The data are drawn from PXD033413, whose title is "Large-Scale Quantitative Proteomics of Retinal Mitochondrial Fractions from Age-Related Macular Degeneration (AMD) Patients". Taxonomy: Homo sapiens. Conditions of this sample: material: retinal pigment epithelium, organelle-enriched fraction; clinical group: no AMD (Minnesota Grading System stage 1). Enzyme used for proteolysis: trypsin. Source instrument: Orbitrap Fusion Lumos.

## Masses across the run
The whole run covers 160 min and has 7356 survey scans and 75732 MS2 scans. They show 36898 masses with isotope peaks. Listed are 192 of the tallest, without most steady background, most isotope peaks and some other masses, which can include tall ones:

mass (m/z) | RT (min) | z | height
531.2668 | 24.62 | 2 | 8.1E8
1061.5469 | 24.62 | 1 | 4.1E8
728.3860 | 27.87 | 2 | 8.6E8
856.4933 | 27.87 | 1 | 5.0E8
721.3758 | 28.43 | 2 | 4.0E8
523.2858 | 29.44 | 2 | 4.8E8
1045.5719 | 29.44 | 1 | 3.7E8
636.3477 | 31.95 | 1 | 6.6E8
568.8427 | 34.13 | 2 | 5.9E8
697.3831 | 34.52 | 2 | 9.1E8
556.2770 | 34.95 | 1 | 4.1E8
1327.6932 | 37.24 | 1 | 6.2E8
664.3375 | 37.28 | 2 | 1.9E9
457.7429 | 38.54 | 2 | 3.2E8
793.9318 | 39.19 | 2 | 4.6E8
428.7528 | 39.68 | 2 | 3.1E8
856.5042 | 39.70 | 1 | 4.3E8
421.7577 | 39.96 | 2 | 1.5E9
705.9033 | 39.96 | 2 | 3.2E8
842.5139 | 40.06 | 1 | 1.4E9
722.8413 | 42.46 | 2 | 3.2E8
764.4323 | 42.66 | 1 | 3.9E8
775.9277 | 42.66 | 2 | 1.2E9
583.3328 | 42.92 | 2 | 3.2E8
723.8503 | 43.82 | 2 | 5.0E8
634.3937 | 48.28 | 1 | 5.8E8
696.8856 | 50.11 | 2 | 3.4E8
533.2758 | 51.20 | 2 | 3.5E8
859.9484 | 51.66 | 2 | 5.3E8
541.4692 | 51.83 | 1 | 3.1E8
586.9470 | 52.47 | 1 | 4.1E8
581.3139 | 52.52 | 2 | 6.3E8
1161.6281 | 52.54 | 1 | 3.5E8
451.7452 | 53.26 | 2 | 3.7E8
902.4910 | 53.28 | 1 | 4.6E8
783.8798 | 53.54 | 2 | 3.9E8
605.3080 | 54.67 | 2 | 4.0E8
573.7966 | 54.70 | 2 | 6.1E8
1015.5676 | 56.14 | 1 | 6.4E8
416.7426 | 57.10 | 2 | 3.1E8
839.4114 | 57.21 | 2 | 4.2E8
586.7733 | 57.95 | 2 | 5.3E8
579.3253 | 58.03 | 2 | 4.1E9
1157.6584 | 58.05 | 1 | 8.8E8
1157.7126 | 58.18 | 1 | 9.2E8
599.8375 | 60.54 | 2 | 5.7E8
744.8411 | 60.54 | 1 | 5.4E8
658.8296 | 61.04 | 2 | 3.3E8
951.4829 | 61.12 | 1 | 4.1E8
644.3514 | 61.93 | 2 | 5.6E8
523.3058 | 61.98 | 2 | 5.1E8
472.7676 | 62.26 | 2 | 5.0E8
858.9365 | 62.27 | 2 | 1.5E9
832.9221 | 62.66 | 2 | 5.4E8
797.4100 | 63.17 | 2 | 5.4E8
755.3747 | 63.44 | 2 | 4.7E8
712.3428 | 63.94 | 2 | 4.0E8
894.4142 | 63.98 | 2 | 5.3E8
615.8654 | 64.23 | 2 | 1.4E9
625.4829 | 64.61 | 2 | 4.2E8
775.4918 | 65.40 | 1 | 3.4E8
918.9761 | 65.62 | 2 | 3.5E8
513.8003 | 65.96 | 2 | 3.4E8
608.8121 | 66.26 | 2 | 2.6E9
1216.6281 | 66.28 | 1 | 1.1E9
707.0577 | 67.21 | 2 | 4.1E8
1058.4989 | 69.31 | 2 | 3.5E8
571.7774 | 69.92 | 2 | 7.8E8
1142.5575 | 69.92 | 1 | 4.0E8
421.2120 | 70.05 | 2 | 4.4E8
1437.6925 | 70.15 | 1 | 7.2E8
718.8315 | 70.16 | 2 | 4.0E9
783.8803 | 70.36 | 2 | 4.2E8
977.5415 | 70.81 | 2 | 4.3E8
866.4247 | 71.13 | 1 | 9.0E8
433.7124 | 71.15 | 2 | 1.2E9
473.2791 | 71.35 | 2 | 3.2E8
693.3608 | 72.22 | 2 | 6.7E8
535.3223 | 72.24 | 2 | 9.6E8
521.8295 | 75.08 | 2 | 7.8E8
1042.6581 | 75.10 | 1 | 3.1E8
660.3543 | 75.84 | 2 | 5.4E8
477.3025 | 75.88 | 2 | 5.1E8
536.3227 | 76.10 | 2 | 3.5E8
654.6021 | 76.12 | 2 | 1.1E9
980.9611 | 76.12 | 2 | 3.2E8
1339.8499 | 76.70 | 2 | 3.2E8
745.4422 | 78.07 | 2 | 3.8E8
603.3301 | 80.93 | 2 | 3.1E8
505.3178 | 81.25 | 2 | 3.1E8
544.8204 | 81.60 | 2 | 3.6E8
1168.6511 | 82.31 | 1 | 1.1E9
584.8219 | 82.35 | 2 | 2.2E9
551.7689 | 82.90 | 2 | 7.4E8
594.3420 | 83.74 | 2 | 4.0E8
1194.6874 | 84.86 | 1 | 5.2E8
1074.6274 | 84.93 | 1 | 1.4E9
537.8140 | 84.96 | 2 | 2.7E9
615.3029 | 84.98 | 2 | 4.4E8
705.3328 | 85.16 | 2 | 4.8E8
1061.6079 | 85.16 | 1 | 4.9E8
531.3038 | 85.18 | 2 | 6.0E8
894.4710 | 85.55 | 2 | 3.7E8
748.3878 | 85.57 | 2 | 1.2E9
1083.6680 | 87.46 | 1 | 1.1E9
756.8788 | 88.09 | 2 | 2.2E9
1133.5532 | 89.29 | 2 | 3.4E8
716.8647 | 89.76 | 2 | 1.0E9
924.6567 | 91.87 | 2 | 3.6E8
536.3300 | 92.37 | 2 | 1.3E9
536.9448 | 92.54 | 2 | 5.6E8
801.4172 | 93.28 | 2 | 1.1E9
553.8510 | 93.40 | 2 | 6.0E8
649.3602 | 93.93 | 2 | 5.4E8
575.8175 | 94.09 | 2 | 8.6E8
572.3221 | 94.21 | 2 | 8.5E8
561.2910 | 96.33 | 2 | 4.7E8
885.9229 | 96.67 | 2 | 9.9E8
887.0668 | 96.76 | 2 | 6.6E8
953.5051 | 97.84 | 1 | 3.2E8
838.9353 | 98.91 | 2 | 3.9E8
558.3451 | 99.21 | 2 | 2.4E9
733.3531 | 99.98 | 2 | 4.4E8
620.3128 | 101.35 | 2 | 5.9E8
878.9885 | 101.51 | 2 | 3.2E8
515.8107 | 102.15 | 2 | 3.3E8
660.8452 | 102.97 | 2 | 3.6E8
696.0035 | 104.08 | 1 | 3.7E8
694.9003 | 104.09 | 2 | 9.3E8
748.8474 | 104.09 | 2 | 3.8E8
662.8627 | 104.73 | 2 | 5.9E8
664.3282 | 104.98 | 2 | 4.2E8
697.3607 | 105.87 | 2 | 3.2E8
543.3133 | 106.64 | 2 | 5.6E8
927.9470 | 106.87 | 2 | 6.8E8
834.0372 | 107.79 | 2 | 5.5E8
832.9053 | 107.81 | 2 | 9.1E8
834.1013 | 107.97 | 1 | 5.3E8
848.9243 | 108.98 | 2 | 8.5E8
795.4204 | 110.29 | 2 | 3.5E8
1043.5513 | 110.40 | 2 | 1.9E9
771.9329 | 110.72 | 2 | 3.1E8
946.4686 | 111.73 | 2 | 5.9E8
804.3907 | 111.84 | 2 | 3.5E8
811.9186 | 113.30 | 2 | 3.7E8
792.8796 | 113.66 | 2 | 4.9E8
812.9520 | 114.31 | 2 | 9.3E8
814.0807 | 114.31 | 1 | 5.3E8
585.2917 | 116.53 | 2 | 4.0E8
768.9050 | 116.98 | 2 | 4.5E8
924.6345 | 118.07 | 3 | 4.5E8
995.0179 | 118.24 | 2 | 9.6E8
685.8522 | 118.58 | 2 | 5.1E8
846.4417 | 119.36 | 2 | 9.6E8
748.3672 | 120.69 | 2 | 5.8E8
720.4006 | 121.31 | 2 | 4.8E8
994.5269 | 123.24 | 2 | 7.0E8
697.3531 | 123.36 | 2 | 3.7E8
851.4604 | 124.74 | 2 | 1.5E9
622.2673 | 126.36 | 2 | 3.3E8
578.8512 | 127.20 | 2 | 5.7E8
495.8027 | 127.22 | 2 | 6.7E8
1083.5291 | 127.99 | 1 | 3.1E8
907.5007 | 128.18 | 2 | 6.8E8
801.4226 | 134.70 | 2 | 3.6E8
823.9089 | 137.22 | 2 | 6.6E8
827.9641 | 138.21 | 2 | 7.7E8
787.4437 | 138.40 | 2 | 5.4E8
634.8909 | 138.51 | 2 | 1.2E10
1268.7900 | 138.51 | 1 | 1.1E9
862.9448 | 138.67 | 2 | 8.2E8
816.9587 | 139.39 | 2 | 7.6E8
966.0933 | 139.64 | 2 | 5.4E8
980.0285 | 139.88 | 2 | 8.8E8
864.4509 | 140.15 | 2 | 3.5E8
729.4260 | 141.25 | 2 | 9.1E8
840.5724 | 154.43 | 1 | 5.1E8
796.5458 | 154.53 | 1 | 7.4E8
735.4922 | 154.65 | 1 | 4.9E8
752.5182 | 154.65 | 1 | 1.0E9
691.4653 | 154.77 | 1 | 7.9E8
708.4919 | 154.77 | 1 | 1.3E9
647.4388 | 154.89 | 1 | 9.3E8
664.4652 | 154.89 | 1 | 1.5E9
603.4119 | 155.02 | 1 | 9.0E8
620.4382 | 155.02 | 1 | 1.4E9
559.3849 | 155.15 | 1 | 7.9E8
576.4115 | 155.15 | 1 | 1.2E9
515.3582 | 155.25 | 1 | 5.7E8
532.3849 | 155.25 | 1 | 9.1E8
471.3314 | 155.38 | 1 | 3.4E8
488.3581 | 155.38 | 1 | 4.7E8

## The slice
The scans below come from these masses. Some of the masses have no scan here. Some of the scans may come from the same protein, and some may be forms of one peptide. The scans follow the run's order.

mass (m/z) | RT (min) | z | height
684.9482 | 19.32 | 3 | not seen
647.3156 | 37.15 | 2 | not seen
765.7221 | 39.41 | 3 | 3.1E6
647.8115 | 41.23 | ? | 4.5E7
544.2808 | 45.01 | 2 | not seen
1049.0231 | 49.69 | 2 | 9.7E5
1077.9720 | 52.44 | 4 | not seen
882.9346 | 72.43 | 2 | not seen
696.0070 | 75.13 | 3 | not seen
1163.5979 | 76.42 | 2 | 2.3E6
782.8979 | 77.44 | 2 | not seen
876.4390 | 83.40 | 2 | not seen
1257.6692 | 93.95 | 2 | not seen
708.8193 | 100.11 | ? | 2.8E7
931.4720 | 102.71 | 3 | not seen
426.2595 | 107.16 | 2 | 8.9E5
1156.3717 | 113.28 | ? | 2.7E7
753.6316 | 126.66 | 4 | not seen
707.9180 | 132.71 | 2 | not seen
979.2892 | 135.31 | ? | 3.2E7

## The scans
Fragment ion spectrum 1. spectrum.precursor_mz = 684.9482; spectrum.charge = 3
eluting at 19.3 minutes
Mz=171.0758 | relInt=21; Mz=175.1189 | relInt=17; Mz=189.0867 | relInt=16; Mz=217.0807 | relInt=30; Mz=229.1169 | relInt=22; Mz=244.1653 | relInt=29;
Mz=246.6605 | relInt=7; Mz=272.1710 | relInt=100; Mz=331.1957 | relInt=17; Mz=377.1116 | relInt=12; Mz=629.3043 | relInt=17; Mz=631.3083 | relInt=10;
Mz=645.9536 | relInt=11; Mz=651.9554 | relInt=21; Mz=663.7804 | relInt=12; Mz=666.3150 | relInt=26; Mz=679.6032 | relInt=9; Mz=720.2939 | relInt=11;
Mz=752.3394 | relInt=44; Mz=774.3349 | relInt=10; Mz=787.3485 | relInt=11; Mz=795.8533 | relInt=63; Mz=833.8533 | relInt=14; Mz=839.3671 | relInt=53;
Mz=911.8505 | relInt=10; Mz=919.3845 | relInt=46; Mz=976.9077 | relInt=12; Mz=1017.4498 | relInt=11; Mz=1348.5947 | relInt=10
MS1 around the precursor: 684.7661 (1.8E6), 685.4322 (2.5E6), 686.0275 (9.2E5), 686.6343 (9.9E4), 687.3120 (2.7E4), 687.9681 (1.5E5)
Proposed sequence: unidentified

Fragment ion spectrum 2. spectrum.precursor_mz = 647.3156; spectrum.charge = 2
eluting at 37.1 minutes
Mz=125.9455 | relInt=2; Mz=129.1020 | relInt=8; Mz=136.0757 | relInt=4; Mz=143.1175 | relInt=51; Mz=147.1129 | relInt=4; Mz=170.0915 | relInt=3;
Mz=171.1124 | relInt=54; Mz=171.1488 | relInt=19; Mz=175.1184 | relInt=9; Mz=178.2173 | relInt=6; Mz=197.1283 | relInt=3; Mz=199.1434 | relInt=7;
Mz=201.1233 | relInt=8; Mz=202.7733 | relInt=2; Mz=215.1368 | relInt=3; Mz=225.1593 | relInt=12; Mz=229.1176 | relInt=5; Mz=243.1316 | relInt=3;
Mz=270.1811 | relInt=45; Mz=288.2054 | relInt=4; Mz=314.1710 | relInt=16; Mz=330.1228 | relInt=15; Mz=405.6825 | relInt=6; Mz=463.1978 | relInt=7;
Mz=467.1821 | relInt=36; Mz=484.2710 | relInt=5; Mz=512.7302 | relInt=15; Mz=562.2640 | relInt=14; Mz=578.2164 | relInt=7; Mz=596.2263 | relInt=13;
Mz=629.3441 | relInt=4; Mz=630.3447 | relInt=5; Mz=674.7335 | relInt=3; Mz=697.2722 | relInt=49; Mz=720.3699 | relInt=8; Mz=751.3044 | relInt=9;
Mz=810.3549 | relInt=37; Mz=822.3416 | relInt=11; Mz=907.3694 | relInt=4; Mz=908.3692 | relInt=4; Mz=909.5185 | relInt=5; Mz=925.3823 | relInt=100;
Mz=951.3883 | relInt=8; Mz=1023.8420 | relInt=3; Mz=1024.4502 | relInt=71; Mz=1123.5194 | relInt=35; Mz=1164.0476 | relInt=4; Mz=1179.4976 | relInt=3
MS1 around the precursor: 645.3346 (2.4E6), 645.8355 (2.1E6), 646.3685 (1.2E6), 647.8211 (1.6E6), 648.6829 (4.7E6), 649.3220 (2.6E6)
Proposed sequence: AVVVDITEHC(+71.04)H (more likely than not)
Peak annotations: 143.12 is a2+; 171.11 is b2+; 171.15 is int. VV-CO; 197.13 is int. IT-H2O; 199.14 is int. VV; 201.12 is int. DI-CO; 215.14 is int. IT; 229.12 is int. DI; 270.18 is b3+; 314.17 is int. VVD; 330.12 is y2+; 405.68 is y6++; 463.20 is y7++; 467.18 is y3+; 484.27 is b5+; 512.73 is y8++; 562.26 is y9++; 578.22 is y4-H2O+; 596.23 is y4+; 697.27 is y5+; 810.35 is y6+; 907.37 is y7-H2O+; 908.37 is y7-H2O+ isotope; 925.38 is y7+; 1024.45 is y8+; 1123.52 is y9+

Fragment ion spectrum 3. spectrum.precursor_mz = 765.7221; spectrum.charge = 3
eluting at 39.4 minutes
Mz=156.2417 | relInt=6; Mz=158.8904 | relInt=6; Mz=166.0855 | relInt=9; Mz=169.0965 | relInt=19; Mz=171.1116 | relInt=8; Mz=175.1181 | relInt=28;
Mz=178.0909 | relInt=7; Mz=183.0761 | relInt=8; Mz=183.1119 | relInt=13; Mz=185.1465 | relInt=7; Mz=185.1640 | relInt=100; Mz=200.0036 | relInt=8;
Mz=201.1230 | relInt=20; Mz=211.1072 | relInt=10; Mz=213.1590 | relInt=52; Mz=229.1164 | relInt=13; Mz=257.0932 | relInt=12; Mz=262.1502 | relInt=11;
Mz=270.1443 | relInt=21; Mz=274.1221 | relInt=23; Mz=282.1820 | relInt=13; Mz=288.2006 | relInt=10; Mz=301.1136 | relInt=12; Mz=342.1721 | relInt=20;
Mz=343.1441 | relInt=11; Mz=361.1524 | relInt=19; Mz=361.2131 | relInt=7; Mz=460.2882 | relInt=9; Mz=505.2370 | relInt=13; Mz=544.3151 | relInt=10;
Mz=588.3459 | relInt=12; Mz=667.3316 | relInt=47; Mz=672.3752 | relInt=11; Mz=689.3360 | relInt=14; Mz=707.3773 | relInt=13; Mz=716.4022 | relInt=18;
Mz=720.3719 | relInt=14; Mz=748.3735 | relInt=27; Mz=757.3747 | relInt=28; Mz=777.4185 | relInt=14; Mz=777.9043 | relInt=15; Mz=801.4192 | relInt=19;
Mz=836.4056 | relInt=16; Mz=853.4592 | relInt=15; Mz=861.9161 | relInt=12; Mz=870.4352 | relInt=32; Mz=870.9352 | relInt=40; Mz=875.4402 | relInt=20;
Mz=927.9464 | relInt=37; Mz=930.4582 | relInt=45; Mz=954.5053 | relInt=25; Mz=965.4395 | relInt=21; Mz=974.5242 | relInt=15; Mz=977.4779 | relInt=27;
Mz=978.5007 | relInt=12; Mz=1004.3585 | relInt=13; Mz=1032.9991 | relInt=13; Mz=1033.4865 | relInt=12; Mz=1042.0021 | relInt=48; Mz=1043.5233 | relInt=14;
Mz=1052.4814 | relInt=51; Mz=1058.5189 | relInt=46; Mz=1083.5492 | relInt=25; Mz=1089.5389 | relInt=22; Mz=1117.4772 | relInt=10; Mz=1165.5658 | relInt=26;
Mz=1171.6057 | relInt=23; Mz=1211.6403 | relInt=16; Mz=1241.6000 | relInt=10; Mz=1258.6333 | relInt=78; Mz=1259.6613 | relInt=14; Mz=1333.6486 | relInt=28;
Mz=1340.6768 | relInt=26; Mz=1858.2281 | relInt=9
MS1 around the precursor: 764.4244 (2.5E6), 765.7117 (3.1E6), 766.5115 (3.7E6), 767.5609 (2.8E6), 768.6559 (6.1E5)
Proposed sequence: LVEVN(+0.98)GENVEKETHQQVVSR (about even) / LVEVNGEN(+0.98)VEKETHQQVVSR (about even)
Localization is not certain.
Peak annotations (best match): 175.12 is y1+; 185.16 is a2+; 213.16 is b2+; 262.15 is y2+; 301.11 is int. GEN; 361.21 is y3+; 460.29 is y4+; 588.35 is y5+; 716.40 is y6+; 720.37 is y12++; 853.46 is y7+; 861.92 is y15-NH3++; 870.44 is y15++; 870.94 is y15++ isotope; 927.95 is y16++; 954.51 is y8+; 977.48 is y17++; 1033.00 is y18-H2O++; 1033.49 is y18-NH3++; 1042.00 is y18++; 1083.55 is y9+; 1211.64 is y10+; 1340.68 is y11+

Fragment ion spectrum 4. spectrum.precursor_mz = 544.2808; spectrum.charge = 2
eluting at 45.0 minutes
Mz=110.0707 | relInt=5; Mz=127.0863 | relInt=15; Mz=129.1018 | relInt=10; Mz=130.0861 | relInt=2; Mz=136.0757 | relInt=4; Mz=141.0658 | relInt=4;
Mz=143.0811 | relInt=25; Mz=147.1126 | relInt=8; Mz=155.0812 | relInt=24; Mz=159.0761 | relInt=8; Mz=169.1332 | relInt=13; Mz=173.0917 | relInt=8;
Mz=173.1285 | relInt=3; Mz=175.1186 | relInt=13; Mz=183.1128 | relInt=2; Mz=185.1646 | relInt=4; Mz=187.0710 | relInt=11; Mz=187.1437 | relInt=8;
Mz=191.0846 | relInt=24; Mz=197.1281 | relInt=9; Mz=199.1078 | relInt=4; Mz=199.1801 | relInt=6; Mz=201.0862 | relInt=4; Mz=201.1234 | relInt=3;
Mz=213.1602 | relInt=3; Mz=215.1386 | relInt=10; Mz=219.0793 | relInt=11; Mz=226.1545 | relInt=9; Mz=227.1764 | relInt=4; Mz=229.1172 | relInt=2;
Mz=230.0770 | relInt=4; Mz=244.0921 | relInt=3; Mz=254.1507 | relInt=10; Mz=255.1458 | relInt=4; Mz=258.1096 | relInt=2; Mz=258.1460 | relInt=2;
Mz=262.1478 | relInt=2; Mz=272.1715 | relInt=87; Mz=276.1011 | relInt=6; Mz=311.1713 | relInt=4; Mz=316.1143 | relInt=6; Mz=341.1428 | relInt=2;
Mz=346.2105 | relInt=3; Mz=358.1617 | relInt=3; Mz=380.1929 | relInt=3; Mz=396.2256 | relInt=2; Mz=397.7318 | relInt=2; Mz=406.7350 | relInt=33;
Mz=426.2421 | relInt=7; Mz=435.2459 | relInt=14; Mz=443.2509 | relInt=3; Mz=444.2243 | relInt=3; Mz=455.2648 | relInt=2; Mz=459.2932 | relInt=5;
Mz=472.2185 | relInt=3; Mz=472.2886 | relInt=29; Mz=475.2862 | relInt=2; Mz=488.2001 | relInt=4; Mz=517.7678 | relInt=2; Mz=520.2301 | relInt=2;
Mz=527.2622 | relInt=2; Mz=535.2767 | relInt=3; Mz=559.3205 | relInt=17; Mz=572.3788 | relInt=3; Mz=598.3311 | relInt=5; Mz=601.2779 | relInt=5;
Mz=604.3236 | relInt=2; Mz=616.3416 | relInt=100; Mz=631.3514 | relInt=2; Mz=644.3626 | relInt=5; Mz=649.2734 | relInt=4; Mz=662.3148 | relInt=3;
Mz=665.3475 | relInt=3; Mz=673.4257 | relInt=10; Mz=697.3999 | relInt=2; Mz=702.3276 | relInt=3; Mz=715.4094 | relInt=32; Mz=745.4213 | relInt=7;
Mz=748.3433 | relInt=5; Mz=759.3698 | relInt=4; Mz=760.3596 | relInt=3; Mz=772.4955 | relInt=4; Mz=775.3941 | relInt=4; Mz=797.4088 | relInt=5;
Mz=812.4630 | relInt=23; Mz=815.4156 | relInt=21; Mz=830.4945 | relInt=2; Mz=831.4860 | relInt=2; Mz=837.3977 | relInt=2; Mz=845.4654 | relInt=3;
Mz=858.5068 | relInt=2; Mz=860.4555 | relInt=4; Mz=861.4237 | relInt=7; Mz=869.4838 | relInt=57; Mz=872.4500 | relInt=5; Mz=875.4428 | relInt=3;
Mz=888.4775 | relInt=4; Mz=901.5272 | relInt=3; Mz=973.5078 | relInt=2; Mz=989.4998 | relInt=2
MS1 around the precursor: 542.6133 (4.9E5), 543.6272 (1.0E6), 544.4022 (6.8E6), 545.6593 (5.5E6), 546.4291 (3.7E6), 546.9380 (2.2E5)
Proposed sequence: SMGPVGSPLSR (almost certain)
Peak annotations: 127.09 is int. GP-CO; 155.08 is int. GP; 169.13 is int. PV-CO; 173.13 is int. LS-CO; 175.12 is y1+; 183.11 is int. LS-H2O; 191.08 is a2+; 197.13 is int. PV; 201.12 is int. LS; 219.08 is b2+; 254.15 is int. GPV; 262.15 is y2+; 276.10 is b3+; 311.17 is int. GPVG; 397.73 is y8-H2O++; 406.74 is y8++; 426.24 is y9-H2O++; 435.25 is y9++; 444.22 is a5+; 455.26 is y4-NH3+; 472.22 is b5+; 472.29 is y4+; 535.28 is p-H2O++; 559.32 is y5+; 598.33 is y6-H2O+; 616.34 is y6+; 697.40 is y7-H2O+; 715.41 is y7+; 812.46 is y8+; 869.48 is y9+

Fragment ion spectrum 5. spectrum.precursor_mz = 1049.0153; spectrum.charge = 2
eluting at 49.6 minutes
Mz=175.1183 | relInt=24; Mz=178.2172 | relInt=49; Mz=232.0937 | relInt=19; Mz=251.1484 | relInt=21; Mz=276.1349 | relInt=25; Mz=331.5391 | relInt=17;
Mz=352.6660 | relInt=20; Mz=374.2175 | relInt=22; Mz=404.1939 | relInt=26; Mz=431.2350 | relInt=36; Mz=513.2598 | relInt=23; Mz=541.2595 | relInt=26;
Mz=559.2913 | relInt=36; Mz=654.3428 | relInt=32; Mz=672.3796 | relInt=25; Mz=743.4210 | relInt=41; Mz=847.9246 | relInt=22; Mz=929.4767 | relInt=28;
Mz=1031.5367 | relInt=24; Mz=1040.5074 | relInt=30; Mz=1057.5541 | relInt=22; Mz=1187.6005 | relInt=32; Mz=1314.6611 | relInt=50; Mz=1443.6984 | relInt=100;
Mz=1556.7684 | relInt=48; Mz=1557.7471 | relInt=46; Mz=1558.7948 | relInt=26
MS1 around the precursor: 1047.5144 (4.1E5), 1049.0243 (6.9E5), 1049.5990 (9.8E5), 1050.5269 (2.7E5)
Proposed sequence: FQQHLEQEQWALQQQR (almost certain)
Peak annotations: 175.12 is y1+; 251.15 is int. HL; 276.13 is b2+; 404.19 is b3+; 431.24 is y3+; 513.26 is a4+; 541.26 is b4+; 559.29 is y4+; 654.34 is b5+; 672.38 is y5+; 743.42 is y6+; 929.48 is y7+; 1040.51 is p-NH3++; 1057.55 is y8+; 1314.66 is y10+; 1443.70 is y11+; 1556.77 is y12+

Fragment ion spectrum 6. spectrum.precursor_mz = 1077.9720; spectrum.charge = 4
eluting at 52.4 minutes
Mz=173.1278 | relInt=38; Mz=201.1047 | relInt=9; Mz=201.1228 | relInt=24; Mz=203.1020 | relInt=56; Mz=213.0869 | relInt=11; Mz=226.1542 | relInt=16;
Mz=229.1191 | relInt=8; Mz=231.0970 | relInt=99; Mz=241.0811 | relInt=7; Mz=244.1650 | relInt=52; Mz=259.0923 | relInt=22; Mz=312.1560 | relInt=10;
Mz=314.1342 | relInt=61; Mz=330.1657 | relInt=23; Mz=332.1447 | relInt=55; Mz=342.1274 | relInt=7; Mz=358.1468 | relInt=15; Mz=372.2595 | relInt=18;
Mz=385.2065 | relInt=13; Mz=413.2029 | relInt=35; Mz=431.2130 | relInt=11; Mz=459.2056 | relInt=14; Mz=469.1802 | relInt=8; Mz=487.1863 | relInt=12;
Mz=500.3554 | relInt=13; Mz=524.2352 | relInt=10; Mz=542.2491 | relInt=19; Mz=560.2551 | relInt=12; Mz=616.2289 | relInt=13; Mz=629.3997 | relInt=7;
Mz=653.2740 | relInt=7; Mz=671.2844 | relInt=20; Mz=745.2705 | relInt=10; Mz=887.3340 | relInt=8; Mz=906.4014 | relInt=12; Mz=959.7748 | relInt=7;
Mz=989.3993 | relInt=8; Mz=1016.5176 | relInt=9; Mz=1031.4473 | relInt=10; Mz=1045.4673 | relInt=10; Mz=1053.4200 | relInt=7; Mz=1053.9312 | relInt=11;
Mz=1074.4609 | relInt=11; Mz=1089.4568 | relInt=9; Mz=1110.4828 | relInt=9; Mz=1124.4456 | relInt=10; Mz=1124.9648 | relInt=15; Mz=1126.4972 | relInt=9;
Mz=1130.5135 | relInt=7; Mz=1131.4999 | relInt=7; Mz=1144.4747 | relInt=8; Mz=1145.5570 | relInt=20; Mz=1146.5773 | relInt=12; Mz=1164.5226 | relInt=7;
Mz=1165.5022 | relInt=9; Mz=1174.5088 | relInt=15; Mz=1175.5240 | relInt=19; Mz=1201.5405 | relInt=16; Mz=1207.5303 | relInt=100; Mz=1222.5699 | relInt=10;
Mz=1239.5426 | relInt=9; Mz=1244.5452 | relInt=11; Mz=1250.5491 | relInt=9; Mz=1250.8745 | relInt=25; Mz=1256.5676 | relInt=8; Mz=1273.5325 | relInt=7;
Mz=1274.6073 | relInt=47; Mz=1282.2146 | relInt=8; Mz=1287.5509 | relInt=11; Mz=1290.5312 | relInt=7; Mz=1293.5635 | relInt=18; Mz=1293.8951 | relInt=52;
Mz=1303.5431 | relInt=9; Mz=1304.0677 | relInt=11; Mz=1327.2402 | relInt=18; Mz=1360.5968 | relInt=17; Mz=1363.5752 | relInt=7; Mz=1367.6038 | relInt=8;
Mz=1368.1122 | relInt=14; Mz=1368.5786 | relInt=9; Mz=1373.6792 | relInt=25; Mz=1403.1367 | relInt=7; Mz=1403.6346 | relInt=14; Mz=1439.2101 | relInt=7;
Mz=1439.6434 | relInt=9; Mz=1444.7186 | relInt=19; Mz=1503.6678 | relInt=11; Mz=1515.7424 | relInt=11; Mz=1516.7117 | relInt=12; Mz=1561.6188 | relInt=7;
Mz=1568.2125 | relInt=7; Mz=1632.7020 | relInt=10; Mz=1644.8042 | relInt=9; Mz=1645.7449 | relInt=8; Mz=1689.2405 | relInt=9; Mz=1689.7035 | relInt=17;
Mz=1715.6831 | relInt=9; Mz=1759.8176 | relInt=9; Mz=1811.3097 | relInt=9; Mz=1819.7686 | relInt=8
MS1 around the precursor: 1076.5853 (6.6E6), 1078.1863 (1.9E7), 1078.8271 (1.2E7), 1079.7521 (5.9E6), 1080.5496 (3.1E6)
Proposed sequence: not identified

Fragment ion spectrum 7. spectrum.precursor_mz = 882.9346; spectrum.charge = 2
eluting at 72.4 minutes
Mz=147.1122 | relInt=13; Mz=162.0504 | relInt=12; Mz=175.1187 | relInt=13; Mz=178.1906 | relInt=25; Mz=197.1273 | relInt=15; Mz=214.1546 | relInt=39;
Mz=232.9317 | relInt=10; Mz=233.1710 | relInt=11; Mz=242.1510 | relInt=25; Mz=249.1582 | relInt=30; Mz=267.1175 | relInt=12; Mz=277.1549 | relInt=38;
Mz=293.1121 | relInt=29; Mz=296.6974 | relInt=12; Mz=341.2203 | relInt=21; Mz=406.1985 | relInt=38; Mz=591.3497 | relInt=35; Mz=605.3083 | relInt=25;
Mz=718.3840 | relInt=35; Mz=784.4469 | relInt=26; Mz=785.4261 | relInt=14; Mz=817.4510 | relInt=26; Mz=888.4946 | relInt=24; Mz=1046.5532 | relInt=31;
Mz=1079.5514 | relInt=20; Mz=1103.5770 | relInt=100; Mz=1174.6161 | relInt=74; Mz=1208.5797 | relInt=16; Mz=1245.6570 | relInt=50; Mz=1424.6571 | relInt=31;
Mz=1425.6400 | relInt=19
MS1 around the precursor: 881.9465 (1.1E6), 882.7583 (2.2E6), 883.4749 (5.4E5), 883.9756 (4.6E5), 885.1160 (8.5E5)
Proposed sequence: QLVSEEDNTSAPSLFK (highly likely)
Peak annotations: 147.11 is y1+; 214.15 is a2+; 242.15 is b2+; 277.15 is y2-NH3+; 341.22 is b3+; 591.35 is y5+; 1079.55 is y10+; 1208.58 is y11+; 1424.66 is y13+

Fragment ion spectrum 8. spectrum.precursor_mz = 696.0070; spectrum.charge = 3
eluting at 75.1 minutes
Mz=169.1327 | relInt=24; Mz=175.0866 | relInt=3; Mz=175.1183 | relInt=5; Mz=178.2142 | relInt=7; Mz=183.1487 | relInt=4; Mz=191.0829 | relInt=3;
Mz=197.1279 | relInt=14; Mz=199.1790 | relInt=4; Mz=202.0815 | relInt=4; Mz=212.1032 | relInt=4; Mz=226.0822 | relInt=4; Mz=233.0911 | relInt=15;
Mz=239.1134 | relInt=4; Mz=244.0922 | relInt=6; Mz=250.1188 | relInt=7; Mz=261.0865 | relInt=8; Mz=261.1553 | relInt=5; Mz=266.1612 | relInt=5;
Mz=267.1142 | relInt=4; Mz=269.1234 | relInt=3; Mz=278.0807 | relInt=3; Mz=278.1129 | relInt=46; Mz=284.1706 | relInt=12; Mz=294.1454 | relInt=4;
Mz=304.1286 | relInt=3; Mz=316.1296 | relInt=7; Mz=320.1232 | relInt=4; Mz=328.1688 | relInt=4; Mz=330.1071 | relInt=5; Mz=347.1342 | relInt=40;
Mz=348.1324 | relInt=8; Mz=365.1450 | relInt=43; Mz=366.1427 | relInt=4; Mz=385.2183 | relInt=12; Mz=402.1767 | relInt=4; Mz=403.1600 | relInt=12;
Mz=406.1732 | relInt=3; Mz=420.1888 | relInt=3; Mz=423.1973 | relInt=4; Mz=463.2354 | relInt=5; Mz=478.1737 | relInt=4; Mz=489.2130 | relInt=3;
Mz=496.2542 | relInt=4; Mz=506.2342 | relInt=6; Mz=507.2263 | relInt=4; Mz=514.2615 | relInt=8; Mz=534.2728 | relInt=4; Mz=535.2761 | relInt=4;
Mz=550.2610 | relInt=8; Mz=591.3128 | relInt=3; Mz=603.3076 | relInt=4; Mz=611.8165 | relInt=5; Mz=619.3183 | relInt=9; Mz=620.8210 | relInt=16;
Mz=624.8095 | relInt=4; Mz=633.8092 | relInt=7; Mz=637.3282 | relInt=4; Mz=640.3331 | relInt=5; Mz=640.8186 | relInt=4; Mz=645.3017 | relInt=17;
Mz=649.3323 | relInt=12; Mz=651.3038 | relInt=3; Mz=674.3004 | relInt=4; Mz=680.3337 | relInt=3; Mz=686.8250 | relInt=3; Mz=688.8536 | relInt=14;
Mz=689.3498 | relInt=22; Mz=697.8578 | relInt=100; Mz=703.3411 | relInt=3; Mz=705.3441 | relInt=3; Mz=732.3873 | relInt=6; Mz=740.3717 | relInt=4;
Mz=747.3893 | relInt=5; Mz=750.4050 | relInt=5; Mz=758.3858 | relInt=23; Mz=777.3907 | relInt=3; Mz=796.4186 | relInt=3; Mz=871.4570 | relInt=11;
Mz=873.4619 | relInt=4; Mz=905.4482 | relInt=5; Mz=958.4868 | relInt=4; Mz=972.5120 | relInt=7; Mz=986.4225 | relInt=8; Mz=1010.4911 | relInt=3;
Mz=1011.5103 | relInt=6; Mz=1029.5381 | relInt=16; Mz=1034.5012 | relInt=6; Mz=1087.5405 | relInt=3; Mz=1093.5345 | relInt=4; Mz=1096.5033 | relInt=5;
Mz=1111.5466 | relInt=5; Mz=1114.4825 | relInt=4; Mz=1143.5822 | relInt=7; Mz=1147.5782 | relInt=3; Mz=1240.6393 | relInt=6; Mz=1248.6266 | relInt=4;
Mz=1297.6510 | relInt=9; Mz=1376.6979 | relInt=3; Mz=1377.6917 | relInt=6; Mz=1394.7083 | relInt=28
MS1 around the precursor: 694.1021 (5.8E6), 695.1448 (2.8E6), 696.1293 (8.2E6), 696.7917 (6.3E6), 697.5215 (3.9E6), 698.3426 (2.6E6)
Proposed sequence: YNSMPVPGPNGTILMETHK (almost certain)
Peak annotations: 169.13 is int. PV-CO; 197.13 is int. PV; 202.08 is int. NS; 212.10 is int. PN; 239.11 is int. TH; 250.12 is a2+; 261.09 is b2-NH3+; 266.16 is y2-H2O+; 269.12 is int. GPN; 278.11 is b2+; 284.17 is y2+; 316.13 is int. SMP; 328.17 is int. MPV; 347.13 is b3-H2O+; 365.15 is b3+; 385.22 is y3+; 423.20 is int. PGPNG; 478.17 is b4-H2O+; 496.25 is y4-H2O+; 514.26 is y4+; 611.82 is y11-H2O++; 620.82 is y11++; 640.82 is y12-NH3++; 645.30 is y5+; 649.33 is y12++; 674.30 is b6-H2O+; 688.85 is y13-H2O++; 689.35 is y13-NH3++; 697.86 is y13++; 740.37 is y6-H2O+; 747.39 is y14++; 758.39 is y6+; 972.51 is y8+; 1029.54 is y9+; 1143.58 is y10+; 1240.64 is y11+; 1297.65 is y12+; 1376.70 is y13-H2O+; 1377.69 is y13-NH3+; 1394.71 is y13+

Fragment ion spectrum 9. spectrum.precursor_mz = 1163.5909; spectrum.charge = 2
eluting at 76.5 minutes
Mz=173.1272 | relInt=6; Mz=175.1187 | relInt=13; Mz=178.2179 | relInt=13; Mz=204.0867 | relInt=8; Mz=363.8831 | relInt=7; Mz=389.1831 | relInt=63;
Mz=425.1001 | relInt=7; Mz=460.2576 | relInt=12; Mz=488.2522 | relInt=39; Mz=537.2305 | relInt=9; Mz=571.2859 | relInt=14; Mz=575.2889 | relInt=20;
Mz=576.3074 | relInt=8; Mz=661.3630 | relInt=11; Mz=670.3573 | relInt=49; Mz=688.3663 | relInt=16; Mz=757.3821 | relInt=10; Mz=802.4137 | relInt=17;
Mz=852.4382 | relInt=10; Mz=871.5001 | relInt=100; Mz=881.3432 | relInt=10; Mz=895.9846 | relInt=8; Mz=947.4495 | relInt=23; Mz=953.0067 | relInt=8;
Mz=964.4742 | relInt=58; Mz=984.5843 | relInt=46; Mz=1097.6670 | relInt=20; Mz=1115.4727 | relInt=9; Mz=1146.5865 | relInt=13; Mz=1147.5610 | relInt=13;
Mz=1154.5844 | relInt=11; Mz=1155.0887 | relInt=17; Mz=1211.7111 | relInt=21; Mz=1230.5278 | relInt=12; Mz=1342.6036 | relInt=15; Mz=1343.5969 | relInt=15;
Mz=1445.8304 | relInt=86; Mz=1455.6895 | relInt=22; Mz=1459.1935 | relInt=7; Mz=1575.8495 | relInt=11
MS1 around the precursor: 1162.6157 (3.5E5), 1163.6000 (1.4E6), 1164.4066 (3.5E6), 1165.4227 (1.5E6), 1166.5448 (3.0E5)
Proposed sequence: SSTFNSQEPHNILPLASSQIR (highly likely)
Peak annotations: 175.12 is y1+; 537.23 is b5+; 661.36 is y6+; 871.50 is y8+; 947.45 is b18-NH3++; 984.58 is y9+; 1097.67 is y10+; 1115.47 is b10+; 1154.58 is p-H2O++; 1155.09 is p-NH3++; 1211.71 is y11+; 1342.60 is b12+; 1343.60 is b12+ isotope; 1445.83 is y13+; 1455.69 is b13+

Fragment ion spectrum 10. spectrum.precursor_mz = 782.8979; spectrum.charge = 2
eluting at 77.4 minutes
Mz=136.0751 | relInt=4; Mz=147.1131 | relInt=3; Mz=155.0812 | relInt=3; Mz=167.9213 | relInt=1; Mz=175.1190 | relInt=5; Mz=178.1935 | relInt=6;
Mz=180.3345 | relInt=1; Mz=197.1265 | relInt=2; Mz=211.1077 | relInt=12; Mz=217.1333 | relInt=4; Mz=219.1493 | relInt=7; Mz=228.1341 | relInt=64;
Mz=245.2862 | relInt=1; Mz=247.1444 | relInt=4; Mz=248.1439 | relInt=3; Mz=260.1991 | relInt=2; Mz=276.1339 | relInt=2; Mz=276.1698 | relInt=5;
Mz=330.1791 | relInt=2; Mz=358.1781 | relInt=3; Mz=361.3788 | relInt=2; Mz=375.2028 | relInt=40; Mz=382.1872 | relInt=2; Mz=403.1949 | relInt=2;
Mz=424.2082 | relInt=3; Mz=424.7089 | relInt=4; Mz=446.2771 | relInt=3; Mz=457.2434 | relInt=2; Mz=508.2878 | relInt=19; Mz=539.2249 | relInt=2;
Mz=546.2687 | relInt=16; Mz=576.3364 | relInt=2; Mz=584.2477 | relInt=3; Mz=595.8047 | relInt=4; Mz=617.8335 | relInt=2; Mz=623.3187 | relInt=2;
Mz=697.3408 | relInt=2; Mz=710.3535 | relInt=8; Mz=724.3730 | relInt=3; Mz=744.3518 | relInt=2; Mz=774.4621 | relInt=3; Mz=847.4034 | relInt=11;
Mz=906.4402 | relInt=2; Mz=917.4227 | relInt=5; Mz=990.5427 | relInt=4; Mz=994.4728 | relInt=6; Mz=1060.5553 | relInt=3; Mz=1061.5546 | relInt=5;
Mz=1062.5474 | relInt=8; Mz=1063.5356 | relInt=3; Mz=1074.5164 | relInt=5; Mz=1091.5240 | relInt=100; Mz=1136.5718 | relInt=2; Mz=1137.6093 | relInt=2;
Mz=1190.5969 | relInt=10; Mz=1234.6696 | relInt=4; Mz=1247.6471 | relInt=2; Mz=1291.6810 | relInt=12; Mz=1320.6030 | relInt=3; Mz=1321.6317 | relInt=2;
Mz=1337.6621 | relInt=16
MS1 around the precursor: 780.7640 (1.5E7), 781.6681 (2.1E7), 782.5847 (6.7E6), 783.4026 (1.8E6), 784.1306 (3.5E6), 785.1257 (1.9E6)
Proposed sequence: VQFVPFHSDLGYR (almost certain)
Peak annotations: 136.08 is immonium Y; 175.12 is y1+; 197.13 is int. VP; 211.11 is b2-NH3+; 219.15 is int. FV-CO; 228.13 is b2+; 247.14 is int. FV; 276.13 is int. QF; 358.18 is b3-NH3+; 375.20 is b3+; 382.19 is int. PFH; 424.21 is y7++; 457.24 is b4-NH3+; 508.29 is y4+; 546.27 is y9++; 584.25 is int. PFHSD; 595.80 is y10++; 623.32 is y5+; 710.35 is y6+; 847.40 is y7+; 994.47 is y8+; 1091.52 is y9+; 1190.60 is y10+; 1337.66 is y11+

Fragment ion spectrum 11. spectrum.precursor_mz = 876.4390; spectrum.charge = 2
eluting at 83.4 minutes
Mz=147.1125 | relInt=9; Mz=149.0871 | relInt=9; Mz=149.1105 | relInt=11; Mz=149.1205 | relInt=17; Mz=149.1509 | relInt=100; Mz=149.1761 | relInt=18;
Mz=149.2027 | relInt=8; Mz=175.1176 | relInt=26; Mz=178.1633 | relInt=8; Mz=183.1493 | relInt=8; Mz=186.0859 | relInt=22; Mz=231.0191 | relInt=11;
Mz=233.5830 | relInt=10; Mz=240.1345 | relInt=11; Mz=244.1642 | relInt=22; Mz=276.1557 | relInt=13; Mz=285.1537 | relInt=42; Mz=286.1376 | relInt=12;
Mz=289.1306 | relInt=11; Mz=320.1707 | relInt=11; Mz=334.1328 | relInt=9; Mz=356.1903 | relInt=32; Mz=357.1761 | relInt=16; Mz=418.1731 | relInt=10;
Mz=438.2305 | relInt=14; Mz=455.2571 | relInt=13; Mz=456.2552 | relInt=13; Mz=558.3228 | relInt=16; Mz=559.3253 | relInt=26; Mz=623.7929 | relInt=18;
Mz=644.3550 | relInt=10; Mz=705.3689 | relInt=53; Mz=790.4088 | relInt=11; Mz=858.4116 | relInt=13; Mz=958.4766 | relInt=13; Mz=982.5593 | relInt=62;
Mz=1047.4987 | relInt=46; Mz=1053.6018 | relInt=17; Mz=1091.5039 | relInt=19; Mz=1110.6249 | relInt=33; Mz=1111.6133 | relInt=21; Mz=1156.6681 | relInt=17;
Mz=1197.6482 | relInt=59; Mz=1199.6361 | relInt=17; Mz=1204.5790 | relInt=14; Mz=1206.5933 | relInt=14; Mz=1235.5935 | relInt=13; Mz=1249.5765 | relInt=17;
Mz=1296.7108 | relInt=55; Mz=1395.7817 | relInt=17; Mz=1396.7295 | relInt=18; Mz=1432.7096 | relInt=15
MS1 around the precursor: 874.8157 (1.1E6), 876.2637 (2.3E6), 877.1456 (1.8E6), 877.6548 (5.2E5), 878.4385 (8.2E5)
Proposed sequence: YRDLIEAADTIGQMR (highly likely)
Peak annotations: 175.12 is y1+; 289.13 is y2-NH3+; 320.17 is b2+; 418.17 is b3-NH3+; 705.37 is y6+; 790.41 is b6+; 1047.50 is b9+; 1091.50 is y10+; 1204.58 is y11+; 1432.71 is y13+

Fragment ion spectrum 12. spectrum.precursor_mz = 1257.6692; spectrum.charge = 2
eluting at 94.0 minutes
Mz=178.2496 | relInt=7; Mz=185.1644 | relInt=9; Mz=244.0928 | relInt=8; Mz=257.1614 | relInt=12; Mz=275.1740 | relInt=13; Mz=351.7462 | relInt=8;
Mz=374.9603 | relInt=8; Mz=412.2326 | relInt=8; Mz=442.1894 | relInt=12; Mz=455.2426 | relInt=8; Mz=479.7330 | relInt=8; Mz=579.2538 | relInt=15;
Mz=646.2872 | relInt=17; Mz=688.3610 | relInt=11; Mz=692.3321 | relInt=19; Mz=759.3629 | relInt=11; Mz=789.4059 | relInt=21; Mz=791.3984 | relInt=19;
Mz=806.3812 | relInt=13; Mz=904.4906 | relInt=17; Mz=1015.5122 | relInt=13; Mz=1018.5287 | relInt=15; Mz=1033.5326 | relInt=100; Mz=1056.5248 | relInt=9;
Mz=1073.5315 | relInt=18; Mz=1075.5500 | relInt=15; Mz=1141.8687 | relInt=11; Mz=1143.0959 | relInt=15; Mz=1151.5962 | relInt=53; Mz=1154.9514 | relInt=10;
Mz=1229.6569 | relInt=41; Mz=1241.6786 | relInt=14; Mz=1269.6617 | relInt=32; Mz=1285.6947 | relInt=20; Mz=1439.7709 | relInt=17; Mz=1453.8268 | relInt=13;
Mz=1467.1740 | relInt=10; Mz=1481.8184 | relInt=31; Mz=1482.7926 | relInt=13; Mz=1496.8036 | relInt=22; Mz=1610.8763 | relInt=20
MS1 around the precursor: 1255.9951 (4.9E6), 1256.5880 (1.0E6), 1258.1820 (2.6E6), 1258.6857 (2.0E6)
Proposed sequence: VIPSQEHLNGPLPVPFTNGEIQK (highly likely)
Peak annotations: 185.16 is a2+; 257.16 is y2-H2O+; 275.17 is y2+; 579.25 is int. PSQEH; 646.29 is int. PFTNGE; 688.36 is y6+; 692.33 is int. PSQEHL; 789.41 is y7+; 791.40 is b7+; 904.49 is b8+; 1015.51 is y9-H2O+; 1018.53 is b9+; 1033.53 is y9+; 1075.55 is b10+; 1143.10 is y21-NH3++; 1151.60 is y21++; 1229.66 is y11+; 1285.69 is b12+; 1439.77 is y13+; 1453.83 is a14+; 1481.82 is b14+; 1496.80 is y14+; 1610.88 is y15+

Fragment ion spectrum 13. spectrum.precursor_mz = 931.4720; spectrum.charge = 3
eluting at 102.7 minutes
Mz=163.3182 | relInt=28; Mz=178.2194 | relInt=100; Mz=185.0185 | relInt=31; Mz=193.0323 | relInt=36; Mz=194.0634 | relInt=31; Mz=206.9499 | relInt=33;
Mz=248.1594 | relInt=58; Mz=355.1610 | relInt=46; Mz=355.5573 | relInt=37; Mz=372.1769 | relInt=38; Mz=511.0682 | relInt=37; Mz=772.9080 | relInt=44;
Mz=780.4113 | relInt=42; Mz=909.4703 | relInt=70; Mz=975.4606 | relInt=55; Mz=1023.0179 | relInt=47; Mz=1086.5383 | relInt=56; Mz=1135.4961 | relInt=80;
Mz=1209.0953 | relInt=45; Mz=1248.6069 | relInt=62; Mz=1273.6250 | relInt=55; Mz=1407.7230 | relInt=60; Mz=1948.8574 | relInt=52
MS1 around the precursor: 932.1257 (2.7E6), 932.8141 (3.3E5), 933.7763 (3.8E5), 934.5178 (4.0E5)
Proposed sequence: SRPVIIQELENQHLC(+57.02)PEQMLETK (about even)
Peak annotations: 248.16 is y2+; 355.16 is int. PEQ; 372.18 is int. ELE; 772.91 is b13++; 909.47 is b15++; 975.46 is y8+; 1086.54 is b18++; 1135.50 is y9+; 1248.61 is y10+

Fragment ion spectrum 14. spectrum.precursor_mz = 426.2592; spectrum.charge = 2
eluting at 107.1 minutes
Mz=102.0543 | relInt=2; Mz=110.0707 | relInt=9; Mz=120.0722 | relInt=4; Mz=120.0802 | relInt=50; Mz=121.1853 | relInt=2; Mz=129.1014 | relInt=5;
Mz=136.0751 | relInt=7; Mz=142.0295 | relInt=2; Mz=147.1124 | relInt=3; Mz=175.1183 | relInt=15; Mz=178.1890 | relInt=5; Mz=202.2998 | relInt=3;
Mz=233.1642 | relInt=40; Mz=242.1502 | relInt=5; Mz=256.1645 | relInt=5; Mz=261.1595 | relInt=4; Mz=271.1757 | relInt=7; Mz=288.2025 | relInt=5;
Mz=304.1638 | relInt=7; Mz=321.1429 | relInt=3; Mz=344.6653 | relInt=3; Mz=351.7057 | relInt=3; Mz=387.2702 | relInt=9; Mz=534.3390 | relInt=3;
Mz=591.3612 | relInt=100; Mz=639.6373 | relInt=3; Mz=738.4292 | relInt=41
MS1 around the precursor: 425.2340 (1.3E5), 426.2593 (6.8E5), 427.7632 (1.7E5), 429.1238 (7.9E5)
Proposed sequence: LFGFVLR (almost certain)
Peak annotations: 120.08 is immonium F; 175.12 is y1+; 233.16 is a2+; 261.16 is b2+; 271.18 is y2-NH3+; 288.20 is y2+; 304.16 is int. GFV; 387.27 is y3+; 534.34 is y4+; 591.36 is y5+; 738.43 is y6+

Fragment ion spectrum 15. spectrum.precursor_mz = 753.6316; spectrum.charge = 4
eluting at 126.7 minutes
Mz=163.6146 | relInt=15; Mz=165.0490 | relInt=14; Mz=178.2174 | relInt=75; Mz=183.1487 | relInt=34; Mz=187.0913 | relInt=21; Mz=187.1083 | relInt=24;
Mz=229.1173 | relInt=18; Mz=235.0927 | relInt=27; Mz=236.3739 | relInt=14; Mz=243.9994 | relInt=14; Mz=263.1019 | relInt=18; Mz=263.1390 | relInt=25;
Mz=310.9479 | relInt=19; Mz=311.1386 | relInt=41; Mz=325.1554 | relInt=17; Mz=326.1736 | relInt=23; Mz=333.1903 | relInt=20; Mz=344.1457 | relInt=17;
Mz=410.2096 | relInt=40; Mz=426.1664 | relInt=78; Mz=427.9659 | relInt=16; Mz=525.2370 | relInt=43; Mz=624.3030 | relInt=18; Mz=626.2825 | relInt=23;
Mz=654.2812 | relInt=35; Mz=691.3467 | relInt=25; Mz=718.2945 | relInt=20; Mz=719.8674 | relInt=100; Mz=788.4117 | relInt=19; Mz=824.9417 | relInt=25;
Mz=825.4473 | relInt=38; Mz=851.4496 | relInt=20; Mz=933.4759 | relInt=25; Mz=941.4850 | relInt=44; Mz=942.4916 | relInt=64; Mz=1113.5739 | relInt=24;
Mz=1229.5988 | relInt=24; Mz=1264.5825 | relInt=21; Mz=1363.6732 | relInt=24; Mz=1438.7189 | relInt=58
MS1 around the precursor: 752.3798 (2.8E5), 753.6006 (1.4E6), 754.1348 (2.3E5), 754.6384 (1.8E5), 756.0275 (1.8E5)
Proposed sequence: VDC(+57.02)SGLGPHIMPVPIPLDTAHLDLSSNR (highly likely)
Peak annotations: 187.11 is a2+; 326.17 is int. PLD; 410.21 is y11+++; 691.35 is y6+; 719.87 is y13++; 824.94 is y15++; 825.45 is y15++ isotope; 941.49 is y8+; 1113.57 is y10+; 1264.58 is b12+; 1363.67 is b13+; 1438.72 is y13+

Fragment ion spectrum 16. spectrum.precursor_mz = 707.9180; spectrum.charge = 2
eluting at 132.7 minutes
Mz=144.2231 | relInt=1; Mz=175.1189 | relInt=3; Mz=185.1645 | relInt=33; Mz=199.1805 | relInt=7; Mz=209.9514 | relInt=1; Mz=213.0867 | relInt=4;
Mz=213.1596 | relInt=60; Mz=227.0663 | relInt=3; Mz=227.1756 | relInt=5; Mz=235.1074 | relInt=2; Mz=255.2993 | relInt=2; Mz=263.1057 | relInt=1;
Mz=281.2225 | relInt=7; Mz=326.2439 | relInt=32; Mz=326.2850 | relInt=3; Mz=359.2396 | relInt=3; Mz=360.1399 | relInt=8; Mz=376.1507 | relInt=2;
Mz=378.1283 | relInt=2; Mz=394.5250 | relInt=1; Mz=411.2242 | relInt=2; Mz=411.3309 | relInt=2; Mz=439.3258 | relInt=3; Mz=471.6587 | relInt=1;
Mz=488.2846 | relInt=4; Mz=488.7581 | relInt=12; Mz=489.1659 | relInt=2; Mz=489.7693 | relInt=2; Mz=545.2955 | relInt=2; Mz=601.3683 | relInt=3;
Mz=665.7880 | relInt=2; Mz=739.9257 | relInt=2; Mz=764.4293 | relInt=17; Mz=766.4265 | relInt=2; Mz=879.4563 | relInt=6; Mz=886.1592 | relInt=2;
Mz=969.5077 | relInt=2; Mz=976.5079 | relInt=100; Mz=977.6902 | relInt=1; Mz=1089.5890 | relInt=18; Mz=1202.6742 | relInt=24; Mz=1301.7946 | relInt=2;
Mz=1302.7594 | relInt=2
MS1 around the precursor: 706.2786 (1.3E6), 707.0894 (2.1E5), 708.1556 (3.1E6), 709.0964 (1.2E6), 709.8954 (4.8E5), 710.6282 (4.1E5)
Proposed sequence: IVILPDYLEIAR (almost certain)
Peak annotations: 175.12 is y1+; 185.16 is a2+; 199.18 is int. IL-CO; 213.09 is int. PD; 213.16 is b2+; 227.18 is int. IL; 326.24 is b3+; 359.24 is y3+; 376.15 is int. PDY; 411.33 is a4+; 439.33 is b4+; 488.28 is y4+; 488.76 is y8++; 545.30 is y9++; 601.37 is y5+; 764.43 is y6+; 879.46 is y7+; 976.51 is y8+; 1089.59 is y9+; 1202.67 is y10+

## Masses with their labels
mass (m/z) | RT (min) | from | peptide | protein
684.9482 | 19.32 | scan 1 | unassigned | -
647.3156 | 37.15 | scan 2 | AVVVDITEHC(+71.04)H (uncertain) | SLC31A1, if the peptide is right
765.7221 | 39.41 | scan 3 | LVEVN(+0.98)GENVEKETHQQVVSR (site uncertain) | NHERF1
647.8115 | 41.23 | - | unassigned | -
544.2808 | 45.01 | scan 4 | SMGPVGSPLSR | PCK2
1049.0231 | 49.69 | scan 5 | FQQHLEQEQWALQQQR | CEP131
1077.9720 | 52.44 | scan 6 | unassigned | -
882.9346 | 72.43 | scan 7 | QLVSEEDNTSAPSLFK | COG1
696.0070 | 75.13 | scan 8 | YNSMPVPGPNGTILMETHK | SLC31A1
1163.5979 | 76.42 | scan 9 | SSTFNSQEPHNILPLASSQIR | COG1
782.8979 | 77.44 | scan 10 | VQFVPFHSDLGYR | ABHD12
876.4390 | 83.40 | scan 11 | YRDLIEAADTIGQMR | COG1
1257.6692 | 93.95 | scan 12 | VIPSQEHLNGPLPVPFTNGEIQK | NHERF1
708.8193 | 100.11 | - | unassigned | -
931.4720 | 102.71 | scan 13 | SRPVIIQELENQHLC(+57.02)PEQMLETK (uncertain) | THSD7A, if the peptide is right
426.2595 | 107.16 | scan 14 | LFGFVLR | APPL1
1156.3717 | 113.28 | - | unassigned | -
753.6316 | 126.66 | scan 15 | VDC(+57.02)SGLGPHIMPVPIPLDTAHLDLSSNR | TSKU
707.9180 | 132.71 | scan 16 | IVILPDYLEIAR | USP5
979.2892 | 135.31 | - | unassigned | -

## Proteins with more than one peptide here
- Scans 3 and 12: 2 peptides of Na(+)/H(+) exchange regulatory cofactor NHE-RF1 (NHERF1, O14745). These scans cover residues 59-78 and 244-266 of its 358 residues.
- Scans 7, 9 and 11: 3 peptides of Conserved oligomeric Golgi complex subunit 1 (COG1, Q8WTW3). These scans cover residues 56-70, 890-910 and 956-971 of its 980 residues.